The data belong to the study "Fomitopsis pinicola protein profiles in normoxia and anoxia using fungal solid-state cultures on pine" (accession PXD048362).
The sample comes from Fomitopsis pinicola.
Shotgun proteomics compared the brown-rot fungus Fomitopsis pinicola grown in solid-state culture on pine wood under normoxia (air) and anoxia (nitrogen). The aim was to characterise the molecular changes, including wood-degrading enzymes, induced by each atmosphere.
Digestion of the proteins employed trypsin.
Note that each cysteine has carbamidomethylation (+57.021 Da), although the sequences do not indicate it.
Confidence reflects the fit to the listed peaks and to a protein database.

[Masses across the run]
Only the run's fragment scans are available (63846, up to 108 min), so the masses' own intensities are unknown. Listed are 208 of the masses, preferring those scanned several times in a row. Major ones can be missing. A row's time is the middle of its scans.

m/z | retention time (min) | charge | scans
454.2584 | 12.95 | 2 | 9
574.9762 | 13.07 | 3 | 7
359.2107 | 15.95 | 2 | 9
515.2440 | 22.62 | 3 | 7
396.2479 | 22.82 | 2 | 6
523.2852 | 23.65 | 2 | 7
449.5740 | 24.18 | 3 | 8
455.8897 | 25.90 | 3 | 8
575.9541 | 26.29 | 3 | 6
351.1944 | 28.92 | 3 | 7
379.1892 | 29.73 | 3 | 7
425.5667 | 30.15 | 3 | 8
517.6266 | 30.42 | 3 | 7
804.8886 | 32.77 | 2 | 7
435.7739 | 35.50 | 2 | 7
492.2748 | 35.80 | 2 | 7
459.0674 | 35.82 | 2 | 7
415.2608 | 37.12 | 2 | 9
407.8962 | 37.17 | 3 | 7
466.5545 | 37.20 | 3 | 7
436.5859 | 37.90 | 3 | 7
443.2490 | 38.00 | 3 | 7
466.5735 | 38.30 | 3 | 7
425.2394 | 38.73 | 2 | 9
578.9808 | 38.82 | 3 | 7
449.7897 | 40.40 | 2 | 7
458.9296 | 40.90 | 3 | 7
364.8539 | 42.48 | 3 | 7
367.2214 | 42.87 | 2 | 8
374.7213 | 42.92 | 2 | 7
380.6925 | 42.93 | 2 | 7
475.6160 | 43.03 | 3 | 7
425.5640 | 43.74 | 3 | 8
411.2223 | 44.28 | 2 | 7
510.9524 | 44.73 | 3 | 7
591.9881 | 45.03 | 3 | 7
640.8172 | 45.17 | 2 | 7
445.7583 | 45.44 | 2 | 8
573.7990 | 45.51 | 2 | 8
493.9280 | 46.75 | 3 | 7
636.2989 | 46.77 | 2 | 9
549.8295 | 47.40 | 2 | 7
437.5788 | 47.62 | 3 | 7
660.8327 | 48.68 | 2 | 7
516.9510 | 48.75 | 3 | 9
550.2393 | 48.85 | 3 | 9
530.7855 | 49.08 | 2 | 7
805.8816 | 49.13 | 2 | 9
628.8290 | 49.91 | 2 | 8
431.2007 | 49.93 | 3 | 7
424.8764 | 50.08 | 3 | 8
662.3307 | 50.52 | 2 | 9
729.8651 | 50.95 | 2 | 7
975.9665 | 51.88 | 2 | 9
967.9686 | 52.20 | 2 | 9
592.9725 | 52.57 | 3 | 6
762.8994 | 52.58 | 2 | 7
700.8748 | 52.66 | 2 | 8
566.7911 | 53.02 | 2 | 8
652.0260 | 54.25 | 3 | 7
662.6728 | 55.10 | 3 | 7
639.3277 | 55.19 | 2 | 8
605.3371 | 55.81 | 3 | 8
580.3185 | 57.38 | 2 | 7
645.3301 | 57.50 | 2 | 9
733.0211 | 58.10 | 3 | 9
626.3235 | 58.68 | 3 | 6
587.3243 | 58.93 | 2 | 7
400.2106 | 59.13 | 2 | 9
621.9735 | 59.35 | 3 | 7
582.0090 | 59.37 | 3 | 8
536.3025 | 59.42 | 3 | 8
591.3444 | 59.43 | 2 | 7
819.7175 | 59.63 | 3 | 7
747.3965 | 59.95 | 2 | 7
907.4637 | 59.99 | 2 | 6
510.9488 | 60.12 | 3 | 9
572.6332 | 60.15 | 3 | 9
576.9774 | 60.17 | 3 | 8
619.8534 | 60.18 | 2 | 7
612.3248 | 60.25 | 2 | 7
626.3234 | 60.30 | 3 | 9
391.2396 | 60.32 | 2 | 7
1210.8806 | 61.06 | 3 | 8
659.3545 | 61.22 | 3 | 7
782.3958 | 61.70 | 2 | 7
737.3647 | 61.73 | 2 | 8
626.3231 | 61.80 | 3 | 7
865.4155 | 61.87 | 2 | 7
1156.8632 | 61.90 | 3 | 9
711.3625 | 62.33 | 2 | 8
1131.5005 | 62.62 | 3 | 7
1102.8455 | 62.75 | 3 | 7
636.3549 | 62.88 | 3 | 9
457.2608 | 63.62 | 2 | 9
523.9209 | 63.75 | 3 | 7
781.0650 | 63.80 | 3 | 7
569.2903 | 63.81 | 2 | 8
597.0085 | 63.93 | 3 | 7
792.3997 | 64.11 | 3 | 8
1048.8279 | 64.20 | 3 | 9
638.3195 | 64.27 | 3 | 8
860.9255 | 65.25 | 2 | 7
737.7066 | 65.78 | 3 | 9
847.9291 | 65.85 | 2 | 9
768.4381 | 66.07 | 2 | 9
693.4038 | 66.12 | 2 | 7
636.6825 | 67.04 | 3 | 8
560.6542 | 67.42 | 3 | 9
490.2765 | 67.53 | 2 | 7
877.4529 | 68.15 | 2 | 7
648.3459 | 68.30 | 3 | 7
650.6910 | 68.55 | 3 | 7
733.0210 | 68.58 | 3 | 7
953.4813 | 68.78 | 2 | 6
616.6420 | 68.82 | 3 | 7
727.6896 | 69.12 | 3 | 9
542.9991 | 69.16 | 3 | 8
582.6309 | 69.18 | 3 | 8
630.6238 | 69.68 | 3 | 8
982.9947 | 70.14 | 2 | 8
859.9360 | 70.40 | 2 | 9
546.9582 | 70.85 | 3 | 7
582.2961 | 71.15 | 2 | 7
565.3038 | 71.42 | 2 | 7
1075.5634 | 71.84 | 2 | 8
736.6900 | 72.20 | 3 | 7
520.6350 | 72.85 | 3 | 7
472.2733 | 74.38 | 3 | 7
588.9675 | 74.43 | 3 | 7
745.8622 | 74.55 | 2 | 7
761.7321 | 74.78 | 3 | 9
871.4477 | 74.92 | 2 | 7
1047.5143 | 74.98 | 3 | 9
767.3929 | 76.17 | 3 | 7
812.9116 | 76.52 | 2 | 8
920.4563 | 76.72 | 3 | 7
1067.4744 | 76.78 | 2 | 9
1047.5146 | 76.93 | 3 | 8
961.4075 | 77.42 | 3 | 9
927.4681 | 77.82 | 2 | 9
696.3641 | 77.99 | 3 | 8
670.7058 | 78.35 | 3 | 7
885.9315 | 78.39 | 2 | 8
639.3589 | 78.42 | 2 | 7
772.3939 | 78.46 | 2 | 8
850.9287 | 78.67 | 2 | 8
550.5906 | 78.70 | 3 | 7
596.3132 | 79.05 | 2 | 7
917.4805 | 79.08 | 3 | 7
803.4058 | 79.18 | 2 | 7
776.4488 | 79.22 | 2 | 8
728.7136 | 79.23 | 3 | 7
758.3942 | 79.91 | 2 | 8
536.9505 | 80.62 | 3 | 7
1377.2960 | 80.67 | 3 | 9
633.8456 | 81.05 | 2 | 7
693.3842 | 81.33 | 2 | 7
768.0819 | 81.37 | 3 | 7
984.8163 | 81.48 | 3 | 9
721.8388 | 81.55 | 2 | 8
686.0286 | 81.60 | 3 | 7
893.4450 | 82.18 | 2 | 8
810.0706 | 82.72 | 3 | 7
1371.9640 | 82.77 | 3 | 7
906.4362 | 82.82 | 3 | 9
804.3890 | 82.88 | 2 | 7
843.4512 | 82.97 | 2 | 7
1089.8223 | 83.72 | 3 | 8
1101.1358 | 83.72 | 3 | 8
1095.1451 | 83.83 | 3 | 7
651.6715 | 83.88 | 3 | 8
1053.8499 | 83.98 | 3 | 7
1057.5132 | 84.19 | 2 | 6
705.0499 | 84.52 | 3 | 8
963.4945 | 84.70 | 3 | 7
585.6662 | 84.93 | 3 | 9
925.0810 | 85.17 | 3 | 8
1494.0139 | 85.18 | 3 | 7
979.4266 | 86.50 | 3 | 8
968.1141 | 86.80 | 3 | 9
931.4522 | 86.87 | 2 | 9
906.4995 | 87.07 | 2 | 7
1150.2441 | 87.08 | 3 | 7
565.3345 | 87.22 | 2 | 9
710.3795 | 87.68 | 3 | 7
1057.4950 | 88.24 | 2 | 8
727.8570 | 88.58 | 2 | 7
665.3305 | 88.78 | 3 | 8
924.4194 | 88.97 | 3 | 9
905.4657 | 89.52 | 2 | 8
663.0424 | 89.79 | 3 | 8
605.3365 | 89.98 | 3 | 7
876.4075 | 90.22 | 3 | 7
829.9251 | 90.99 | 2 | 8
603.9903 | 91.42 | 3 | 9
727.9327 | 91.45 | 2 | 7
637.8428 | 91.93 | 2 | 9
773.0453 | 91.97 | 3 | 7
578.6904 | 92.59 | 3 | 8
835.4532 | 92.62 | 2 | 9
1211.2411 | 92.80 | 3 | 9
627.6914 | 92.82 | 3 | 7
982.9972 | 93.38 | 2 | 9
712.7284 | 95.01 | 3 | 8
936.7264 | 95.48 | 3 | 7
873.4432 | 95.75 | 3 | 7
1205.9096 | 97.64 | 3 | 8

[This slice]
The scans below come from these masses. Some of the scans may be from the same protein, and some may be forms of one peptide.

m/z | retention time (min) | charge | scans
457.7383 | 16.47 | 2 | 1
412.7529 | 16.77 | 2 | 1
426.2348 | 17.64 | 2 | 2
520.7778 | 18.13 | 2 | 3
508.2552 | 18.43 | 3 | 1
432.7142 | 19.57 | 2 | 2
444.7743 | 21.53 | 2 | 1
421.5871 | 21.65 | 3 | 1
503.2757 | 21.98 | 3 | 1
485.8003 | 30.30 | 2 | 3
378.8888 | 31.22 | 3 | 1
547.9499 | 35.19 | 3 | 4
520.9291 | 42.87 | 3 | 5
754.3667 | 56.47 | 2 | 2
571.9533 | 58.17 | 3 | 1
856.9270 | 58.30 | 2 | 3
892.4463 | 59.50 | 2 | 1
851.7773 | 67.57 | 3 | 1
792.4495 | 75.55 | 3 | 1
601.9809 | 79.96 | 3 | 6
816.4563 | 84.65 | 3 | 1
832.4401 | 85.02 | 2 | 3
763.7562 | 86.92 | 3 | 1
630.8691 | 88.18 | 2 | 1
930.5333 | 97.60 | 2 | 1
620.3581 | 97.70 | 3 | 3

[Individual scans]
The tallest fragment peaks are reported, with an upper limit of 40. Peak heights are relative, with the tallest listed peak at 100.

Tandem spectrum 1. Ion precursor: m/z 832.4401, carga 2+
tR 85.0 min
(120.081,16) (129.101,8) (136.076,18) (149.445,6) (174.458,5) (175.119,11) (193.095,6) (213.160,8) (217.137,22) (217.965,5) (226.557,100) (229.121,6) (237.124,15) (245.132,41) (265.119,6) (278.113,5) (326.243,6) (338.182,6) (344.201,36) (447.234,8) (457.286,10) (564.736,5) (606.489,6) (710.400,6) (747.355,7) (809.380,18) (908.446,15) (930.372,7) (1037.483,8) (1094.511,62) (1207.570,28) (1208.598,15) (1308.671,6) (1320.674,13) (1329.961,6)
Plausible peptides:
  MLVLLGEVGGVEEYR, 0.99
Ions assigned: 136.076 immonium Y, 175.119 y1, 213.160 int. LV, 217.137 a2, 245.132 b2, 326.243 int. LVL, 338.182 y2, 344.201 b3, 457.286 b4, 809.380 y7, 908.446 y8, 1037.483 y9, 1094.511 y10, 1320.674 y12

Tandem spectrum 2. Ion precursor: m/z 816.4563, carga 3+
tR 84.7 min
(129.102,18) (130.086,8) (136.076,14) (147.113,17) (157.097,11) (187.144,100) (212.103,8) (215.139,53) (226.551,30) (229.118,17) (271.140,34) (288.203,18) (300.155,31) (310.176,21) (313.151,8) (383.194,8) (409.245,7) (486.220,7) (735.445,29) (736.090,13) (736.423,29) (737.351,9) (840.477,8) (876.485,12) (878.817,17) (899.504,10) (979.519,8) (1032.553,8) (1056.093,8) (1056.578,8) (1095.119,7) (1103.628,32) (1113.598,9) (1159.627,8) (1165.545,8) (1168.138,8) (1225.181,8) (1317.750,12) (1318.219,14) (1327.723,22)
Plausible peptides: no confident match

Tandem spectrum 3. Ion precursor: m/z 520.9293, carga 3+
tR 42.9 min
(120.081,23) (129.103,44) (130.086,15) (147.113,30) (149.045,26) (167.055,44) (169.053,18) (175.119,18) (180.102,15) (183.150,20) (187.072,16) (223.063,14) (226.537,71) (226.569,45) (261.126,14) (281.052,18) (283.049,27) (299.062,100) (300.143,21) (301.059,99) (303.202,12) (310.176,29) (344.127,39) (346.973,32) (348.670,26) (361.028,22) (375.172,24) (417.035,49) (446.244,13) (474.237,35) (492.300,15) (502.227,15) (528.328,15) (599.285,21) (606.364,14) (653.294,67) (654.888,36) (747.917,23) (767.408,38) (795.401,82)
Plausible peptides:
  SEREPPVIPMDYK, 0.99
Ions assigned: 129.103 y1-H2O, 130.086 y1-NH3, 147.113 y1, 300.143 b5^2, 310.176 y2, 344.127 int. PMD, 348.670 b6^2, 502.227 b4, 599.285 b5, 653.294 y5, 767.408 a7, 795.401 b7

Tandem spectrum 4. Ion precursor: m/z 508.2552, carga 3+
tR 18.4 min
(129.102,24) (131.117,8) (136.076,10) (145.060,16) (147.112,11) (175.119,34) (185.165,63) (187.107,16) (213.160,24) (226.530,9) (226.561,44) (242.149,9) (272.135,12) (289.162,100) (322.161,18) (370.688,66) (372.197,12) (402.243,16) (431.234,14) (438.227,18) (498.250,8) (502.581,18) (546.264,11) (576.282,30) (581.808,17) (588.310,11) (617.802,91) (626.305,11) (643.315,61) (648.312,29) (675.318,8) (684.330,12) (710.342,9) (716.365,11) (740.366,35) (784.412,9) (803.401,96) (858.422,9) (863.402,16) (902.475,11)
Plausible peptides:
  SGARPSYRPFDNR, 0.90
Ions assigned: 136.076 immonium Y, 145.060 b2, 175.119 y1, 272.135 y2-NH3, 289.162 y2, 372.197 b4, 438.227 b8^2, 502.581 prec-NH3^3, 576.282 y9^2, 617.802 b11^2, 648.312 y5, 858.422 b8-NH3

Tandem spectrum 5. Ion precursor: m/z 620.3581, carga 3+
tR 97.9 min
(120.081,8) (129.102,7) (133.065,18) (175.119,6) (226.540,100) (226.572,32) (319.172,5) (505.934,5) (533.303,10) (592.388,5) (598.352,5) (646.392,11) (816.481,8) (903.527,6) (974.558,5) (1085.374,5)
Plausible peptides:
  AGKDLISSLASGLLTIGSR, 0.90
Ions assigned: 175.119 y1, 319.172 y3, 533.303 y5, 598.352 b6, 646.392 y6, 816.481 y8, 903.527 y9, 974.558 y10

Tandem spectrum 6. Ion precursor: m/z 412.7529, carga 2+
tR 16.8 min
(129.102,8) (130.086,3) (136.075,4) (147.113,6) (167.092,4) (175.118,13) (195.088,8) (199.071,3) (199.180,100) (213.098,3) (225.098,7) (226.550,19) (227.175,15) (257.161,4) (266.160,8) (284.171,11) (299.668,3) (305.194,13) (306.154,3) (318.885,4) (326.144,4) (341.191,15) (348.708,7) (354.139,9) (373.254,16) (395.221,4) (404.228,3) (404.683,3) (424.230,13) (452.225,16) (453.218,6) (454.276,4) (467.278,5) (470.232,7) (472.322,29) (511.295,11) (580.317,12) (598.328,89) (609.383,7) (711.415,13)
Plausible peptides:
  LISGIGHK, 0.99
Ions assigned: 129.102 y1-H2O, 130.086 y1-NH3, 147.113 y1, 167.092 int. GH-CO, 195.088 int. GH, 199.180 a2, 227.175 b2, 266.160 y2-H2O, 284.171 y2, 299.668 y6^2, 341.191 y3, 454.276 y4, 511.295 y5, 580.317 y6-H2O, 598.328 y6, 711.415 y7

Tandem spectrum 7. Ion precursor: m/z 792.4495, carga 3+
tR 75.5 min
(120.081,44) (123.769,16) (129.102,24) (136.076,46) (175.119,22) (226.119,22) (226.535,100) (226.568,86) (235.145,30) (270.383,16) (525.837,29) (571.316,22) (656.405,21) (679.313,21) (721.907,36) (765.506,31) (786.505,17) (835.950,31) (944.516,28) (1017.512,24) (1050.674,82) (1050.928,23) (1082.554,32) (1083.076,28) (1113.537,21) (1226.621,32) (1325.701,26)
Plausible peptides:
  VYGPDTHITEIVPLALGVAGKPK, 0.60
  none of these, 0.40
Ions assigned: 129.102 y1-H2O, 136.076 immonium Y, 235.145 a2, 525.837 y11^2, 656.405 y7, 1050.674 y11, 1113.537 b10, 1226.621 b11, 1325.701 b12

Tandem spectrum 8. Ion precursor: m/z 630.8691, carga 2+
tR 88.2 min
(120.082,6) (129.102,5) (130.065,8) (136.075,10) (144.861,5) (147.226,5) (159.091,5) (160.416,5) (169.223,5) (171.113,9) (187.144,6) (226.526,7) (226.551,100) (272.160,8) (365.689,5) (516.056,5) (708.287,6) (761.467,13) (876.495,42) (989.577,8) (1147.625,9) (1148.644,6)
Plausible peptides:
  IGTLN(+0.98)GLFVLGR, 0.90
Ions assigned: 120.082 immonium F, 171.113 b2, 272.160 b3, 761.467 y7, 876.495 y8, 989.577 y9

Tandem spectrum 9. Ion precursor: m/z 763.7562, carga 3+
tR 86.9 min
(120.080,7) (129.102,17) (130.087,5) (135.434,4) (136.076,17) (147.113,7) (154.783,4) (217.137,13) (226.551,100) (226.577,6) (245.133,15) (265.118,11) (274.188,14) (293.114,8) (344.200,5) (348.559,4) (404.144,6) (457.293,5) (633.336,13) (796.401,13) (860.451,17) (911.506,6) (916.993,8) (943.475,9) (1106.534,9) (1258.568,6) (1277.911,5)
Plausible peptides:
  MLVLLGEVGGVEEYRVIDAVK, 0.90
Ions assigned: 129.102 y1-H2O, 130.087 y1-NH3, 136.076 immonium Y, 147.113 y1, 217.137 a2, 245.133 b2, 344.200 b3, 860.451 y16^2, 916.993 y17^2
Another precursor seems to contribute: EYEYFYPFDVR/2 at m/z 764.34, with 274.188 y2, 293.114 b2, 633.336 y5, 796.401 y6, 943.475 y7, 1106.534 y8

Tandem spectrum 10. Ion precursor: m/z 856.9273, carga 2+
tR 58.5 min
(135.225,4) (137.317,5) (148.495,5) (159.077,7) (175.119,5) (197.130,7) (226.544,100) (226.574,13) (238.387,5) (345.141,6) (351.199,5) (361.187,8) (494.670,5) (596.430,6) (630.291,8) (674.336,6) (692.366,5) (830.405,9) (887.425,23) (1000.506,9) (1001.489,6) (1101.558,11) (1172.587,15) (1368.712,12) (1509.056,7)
Plausible peptides:
  ASADPVATIGSIGPDGER, 0.99
Ions assigned: 159.077 b2, 175.119 y1, 345.141 b4, 361.187 y3, 630.291 y6, 830.405 y8, 887.425 y9, 1000.506 y10, 1101.558 y11, 1172.587 y12, 1368.712 y14

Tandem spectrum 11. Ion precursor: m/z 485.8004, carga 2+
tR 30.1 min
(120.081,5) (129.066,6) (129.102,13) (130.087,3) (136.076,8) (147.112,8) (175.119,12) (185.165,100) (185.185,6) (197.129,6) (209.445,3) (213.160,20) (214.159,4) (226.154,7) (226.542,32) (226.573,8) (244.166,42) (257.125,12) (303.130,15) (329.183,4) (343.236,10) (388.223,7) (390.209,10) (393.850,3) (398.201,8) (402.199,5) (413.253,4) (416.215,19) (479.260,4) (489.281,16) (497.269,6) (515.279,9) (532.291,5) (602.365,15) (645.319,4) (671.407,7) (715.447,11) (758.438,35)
Plausible peptides:
  LVSSGAIVPK, 0.99
Ions assigned: 129.102 y1-H2O, 130.087 y1-NH3, 147.112 y1, 185.165 a2, 197.129 int. VP, 213.160 b2, 226.154 y2-H2O, 244.166 y2, 303.130 int. SSGA, 329.183 int. SGAI, 343.236 y3, 497.269 b6-H2O, 515.279 b6, 671.407 y7, 758.438 y8
Another precursor seems to contribute: GAQLLVGGTR/2 at m/z 486.29, with 129.066 b2, 175.119 y1, 257.125 b3, 390.209 y4, 602.365 y6, 715.447 y7

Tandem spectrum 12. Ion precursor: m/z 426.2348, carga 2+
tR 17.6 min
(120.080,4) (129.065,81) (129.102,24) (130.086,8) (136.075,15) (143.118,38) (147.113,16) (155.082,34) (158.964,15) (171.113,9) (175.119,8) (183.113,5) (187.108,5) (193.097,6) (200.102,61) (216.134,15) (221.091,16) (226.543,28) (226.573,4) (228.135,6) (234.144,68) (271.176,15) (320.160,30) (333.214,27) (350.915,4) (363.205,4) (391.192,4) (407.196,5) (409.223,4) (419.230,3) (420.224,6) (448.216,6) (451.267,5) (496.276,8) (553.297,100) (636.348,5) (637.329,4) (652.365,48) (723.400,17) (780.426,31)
Plausible peptides:
  AGAVGYVSK, 0.99
Ions assigned: 129.065 b2, 129.102 y1-H2O, 130.086 y1-NH3, 136.075 immonium Y, 143.118 int. AV-CO, 147.113 y1, 171.113 int. AV, 187.108 int. VS, 193.097 int. GY-CO, 200.102 b3, 216.134 y2-H2O, 221.091 int. GY, 228.135 int. GAV, 234.144 y2, 320.160 int. VGY, 333.214 y3, 419.230 int. VGYV, 496.276 y4, 553.297 y5, 652.365 y6, 723.400 y7, 780.426 y8

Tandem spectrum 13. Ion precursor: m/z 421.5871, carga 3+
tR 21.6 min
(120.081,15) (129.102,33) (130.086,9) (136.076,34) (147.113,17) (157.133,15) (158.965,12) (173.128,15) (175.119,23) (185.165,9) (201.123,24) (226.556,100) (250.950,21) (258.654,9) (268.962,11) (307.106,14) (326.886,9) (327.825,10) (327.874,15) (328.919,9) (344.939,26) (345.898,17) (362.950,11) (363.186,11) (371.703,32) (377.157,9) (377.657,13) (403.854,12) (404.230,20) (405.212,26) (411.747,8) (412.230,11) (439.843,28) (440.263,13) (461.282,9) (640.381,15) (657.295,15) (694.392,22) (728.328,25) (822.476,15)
Plausible peptides:
  VELVKEYVRK, 0.90
Ions assigned: 129.102 y1-H2O, 130.086 y1-NH3, 136.076 immonium Y, 147.113 y1, 201.123 a2, 411.747 y6^2, 461.282 y7^2, 694.392 y5

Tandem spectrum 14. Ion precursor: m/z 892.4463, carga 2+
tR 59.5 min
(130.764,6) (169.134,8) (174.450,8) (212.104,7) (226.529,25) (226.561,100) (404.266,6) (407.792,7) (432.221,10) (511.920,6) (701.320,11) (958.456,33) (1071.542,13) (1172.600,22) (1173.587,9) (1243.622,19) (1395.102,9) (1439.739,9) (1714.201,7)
Against scan 10, the neutral mass is about 71.04 Da heavier. Shifted by that mass: scan 10's y3 to 432.221 (y4 here), y6 to 701.320 (y7 here), y9 to 958.456 (y10 here), y10 to 1071.542 (y11 here), y11 to 1172.600 (y12 here).
Plausible peptides:
  ASADPVATIGSIGPDGERA, 0.90
Ions assigned: 212.104 b3-H2O, 432.221 y4, 701.320 y7, 958.456 y10, 1071.542 y11, 1172.600 y12, 1243.622 y13, 1439.739 y15

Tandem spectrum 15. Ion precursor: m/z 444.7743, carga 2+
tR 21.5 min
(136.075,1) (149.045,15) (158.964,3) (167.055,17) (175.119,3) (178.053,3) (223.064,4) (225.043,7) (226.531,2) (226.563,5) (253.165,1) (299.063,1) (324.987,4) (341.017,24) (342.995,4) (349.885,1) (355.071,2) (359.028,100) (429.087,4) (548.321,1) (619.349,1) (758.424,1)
Plausible peptides:
  LRAPLYR, 0.80
  none of these, 0.20
Ions assigned: 136.075 immonium Y, 175.119 y1, 253.165 b2-NH3, 548.321 y4, 619.349 y5, 758.424 y6-NH3

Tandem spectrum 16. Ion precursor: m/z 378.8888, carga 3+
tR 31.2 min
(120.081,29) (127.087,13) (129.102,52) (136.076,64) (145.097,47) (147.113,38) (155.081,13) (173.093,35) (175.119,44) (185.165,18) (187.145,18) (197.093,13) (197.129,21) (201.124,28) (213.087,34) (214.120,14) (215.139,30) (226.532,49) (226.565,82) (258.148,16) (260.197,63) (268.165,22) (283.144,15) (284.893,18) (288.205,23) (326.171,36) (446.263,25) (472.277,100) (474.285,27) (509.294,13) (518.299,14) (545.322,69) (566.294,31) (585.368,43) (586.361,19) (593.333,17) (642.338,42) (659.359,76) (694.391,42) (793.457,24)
Plausible peptides:
  VELVKEYVR, 0.99
Ions assigned: 136.076 immonium Y, 175.119 y1, 201.124 a2, 509.294 y8-H2O^2, 518.299 y8^2, 566.294 y4, 694.391 y5, 793.457 y6

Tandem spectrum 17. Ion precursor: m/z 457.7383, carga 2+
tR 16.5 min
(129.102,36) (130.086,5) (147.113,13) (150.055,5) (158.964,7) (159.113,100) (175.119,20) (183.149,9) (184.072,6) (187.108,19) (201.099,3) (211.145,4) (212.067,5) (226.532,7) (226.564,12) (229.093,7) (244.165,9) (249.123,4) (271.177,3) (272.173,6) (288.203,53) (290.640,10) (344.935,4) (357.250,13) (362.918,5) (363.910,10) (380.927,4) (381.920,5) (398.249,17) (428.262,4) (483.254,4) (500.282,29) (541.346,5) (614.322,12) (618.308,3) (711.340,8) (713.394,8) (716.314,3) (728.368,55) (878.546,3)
Plausible peptides:
  SVNNPDLR, 0.99
Ions assigned: 159.113 a2, 175.119 y1, 187.108 b2, 201.099 int. NN-CO, 229.093 int. NN, 271.177 y2-NH3, 288.203 y2, 483.254 y4-NH3, 500.282 y4, 614.322 y5, 711.340 y6-NH3, 728.368 y6

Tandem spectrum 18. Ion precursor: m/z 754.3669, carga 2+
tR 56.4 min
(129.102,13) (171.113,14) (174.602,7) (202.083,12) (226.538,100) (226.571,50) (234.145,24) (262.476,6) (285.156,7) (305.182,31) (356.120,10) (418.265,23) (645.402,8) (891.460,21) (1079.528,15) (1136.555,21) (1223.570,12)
Plausible peptides:
  IGNSGGMMDNIIASK, 0.99
Ions assigned: 129.102 y1-H2O, 171.113 b2, 202.083 int. NS, 234.145 y2, 285.156 b3, 305.182 y3, 418.265 y4, 891.460 y8, 1079.528 y10, 1136.555 y11, 1223.570 y12

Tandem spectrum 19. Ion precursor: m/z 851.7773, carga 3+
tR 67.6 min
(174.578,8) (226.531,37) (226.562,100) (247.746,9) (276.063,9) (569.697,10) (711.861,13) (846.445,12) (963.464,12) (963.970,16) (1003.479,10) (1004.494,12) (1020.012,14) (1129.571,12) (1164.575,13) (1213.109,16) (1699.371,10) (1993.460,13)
Plausible peptides:
  KPAAFISTISDERGQELLYAGMR, 0.60
  none of these, 0.40
Ions assigned: 711.861 y12^2, 963.464 y17^2, 963.970 y17^2 13C, 1020.012 y18^2, 1164.575 y21^2, 1213.109 y22^2

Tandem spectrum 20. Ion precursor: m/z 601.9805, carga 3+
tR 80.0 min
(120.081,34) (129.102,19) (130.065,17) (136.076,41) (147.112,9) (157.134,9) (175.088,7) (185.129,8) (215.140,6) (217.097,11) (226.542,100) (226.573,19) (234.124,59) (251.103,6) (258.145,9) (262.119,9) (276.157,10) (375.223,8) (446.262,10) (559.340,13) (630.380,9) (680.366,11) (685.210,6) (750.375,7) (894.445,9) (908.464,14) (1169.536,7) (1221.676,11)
Plausible peptides:
  NFPSHSLLDYALAVEK, 0.99
Ions assigned: 120.081 immonium F, 129.102 y1-H2O, 136.076 immonium Y, 147.112 y1, 157.134 int. AL-CO, 185.129 int. AL, 234.124 a2, 258.145 y2-H2O, 262.119 b2, 276.157 y2, 375.223 y3, 446.262 y4, 559.340 y5, 630.380 y6, 908.464 y8, 1221.676 y11

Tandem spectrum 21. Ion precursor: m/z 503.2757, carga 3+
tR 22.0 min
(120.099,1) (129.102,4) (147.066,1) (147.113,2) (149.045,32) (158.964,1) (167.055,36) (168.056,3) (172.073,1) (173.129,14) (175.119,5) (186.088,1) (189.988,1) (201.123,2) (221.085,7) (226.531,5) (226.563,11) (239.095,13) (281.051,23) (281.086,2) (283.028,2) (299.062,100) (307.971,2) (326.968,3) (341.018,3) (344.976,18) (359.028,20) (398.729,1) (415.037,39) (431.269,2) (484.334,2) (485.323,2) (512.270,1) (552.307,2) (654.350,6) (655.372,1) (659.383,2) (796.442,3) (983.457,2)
Plausible peptides:
  SIGFIGHHLDQKR, 0.90
Ions assigned: 173.129 a2, 175.119 y1, 201.123 b2, 398.729 y6^2, 431.269 y3, 552.307 y9^2, 654.350 y11^2, 659.383 y5, 796.442 y6

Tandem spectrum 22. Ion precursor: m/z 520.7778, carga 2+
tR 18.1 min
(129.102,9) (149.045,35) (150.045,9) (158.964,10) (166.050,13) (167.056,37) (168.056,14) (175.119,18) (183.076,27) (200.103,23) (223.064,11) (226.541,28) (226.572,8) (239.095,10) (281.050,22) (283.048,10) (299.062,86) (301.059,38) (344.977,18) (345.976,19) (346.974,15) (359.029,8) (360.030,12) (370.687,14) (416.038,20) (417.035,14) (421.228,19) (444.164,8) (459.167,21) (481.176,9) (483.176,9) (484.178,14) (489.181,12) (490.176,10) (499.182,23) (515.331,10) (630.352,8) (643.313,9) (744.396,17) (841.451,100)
Plausible peptides:
  AQPNDQIVR, 0.99
Ions assigned: 175.119 y1, 183.076 b2-NH3, 200.103 b2, 421.228 y7^2, 515.331 y4, 630.352 y5, 744.396 y6, 841.451 y7

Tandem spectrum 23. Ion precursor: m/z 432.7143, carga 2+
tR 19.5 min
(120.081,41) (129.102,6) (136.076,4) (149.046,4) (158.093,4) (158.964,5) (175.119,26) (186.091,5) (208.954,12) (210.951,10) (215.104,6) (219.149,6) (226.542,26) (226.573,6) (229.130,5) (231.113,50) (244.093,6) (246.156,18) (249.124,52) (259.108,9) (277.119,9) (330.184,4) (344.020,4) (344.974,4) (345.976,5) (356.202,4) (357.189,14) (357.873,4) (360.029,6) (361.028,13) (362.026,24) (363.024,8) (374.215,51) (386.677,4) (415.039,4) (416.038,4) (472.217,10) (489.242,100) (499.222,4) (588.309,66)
Plausible peptides:
  EFVDQAR, 0.99
Ions assigned: 120.081 immonium F, 158.093 y1-NH3, 175.119 y1, 215.104 int. VD, 229.130 y2-NH3, 244.093 int. DQ, 246.156 y2, 249.124 a2, 259.108 b2-H2O, 277.119 b2, 356.202 y3-H2O, 357.189 y3-NH3, 374.215 y3, 472.217 y4-NH3, 489.242 y4, 588.309 y5

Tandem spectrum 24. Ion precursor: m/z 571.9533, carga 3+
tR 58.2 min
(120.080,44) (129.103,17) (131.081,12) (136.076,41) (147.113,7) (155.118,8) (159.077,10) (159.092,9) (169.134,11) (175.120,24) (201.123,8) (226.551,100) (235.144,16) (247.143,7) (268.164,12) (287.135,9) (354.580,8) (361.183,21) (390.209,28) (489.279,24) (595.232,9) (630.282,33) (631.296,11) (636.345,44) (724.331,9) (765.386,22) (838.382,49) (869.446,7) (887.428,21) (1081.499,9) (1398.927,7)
Plausible peptides:
  ASADPVATIGSIGPDGER isolated at M+1, 0.90
Ions assigned: 131.081 a2, 159.077 b2, 175.120 y1, 268.164 int. PVA, 287.135 y5^2, 361.183 y3, 630.282 y6, 887.428 y9

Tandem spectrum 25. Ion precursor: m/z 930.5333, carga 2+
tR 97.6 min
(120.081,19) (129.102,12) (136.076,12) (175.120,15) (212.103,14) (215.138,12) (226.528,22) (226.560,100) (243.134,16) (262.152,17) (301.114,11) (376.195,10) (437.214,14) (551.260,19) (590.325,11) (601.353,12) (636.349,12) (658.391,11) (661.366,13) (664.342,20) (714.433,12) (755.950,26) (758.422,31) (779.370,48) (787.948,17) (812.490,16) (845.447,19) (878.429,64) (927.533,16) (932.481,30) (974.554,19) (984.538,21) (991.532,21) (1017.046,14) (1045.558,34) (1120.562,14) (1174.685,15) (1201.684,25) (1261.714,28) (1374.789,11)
Plausible peptides:
  AGKDLISSLASGLLTIGSR isolated at M+1, 0.80
  none of these, 0.20
Ions assigned: 175.120 y1, 262.152 y2, 974.554 y10, 1174.685 y12, 1261.714 y13, 1374.789 y14

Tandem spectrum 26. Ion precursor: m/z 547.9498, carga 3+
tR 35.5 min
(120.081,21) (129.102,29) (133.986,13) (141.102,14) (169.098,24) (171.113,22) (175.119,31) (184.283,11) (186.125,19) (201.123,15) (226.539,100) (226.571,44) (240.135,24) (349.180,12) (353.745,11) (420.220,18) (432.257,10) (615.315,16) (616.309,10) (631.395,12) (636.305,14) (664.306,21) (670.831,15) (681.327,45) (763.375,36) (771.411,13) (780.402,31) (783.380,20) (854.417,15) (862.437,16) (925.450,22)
Plausible peptides:
  KHPDADVVVNFASSR, 0.99
Ions assigned: 120.081 immonium F, 175.119 y1, 349.180 y3, 420.220 y4, 664.306 b6, 681.327 y6, 763.375 b7, 780.402 y7, 862.437 b8

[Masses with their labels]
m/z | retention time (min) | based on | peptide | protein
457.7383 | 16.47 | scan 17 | SVNNPDLR | ATP citrate synthase (S8F2S2)
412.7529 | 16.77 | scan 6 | LISGIGHK | ATP citrate synthase (S8F2S2)
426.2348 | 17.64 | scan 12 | AGAVGYVSK | ATP citrate synthase (S8F2S2)
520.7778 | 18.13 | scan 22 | AQPNDQIVR | ATP citrate synthase (S8F2S2)
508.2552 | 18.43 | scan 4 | SGARPSYRPFDNR | ATP citrate synthase (S8F2S2)
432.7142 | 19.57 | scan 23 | EFVDQAR | ATP citrate synthase (S8F2S2)
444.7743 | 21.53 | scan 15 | LRAPLYR (uncertain) | ATP citrate synthase (S8F2S2), if the peptide is right
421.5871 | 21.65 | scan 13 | VELVKEYVRK | ATP citrate synthase (S8F2S2)
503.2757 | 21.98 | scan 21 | SIGFIGHHLDQKR | ATP citrate synthase (S8F2S2)
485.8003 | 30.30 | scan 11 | LVSSGAIVPK | ATP citrate synthase (S8F2S2)
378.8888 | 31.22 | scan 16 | VELVKEYVR | ATP citrate synthase (S8F2S2)
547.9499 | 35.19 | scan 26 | KHPDADVVVNFASSR | ATP citrate synthase (S8F2S2)
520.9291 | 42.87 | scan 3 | SEREPPVIPMDYK | ATP citrate synthase (S8F2S2)
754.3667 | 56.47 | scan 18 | IGNSGGMMDNIIASK | ATP citrate synthase (S8F2S2)
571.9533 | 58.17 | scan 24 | ASADPVATIGSIGPDGER isolated at M+1 | ATP citrate synthase (S8F2S2)
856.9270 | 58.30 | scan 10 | ASADPVATIGSIGPDGER | ATP citrate synthase (S8F2S2)
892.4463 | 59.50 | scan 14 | ASADPVATIGSIGPDGERA | ATP citrate synthase (S8F2S2)
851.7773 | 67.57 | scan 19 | KPAAFISTISDERGQELLYAGMR (uncertain) | ATP citrate synthase (S8F2S2), if the peptide is right
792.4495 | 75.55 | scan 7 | VYGPDTHITEIVPLALGVAGKPK (uncertain) | ATP citrate synthase (S8F2S2), if the peptide is right
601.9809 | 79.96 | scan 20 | NFPSHSLLDYALAVEK | ATP citrate synthase (S8F2S2)
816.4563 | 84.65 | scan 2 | not assigned | -
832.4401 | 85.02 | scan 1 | MLVLLGEVGGVEEYR | ATP citrate synthase (S8F2S2)
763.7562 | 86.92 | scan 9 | MLVLLGEVGGVEEYRVIDAVK | ATP citrate synthase (S8F2S2)
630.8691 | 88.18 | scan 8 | IGTLN(+0.98)GLFVLGR | ATP citrate synthase (S8F2S2)
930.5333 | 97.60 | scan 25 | AGKDLISSLASGLLTIGSR isolated at M+1 (uncertain) | ATP citrate synthase (S8F2S2), if the peptide is right
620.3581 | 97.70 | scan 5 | AGKDLISSLASGLLTIGSR | ATP citrate synthase (S8F2S2)

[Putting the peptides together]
- Scans 1, 3, 4, 5, 6, 8, 9, 10, 11, 12, 13, 14, 16, 17, 18, 20, 21, 22, 23, 24 and 26: 20 peptides of ATP citrate synthase (FOMPIDRAFT_1136654, S8F2S2, Fomitopsis schrenkii). These scans cover residues 104-130, 137-149, 215-229, 289-303, 307-315, 365-385, 457-479, 569-587, 611-617, 622-629, 632-665 and 707-731 of its 761 residues. Scans 7, 15, 19 and 25 may belong here too.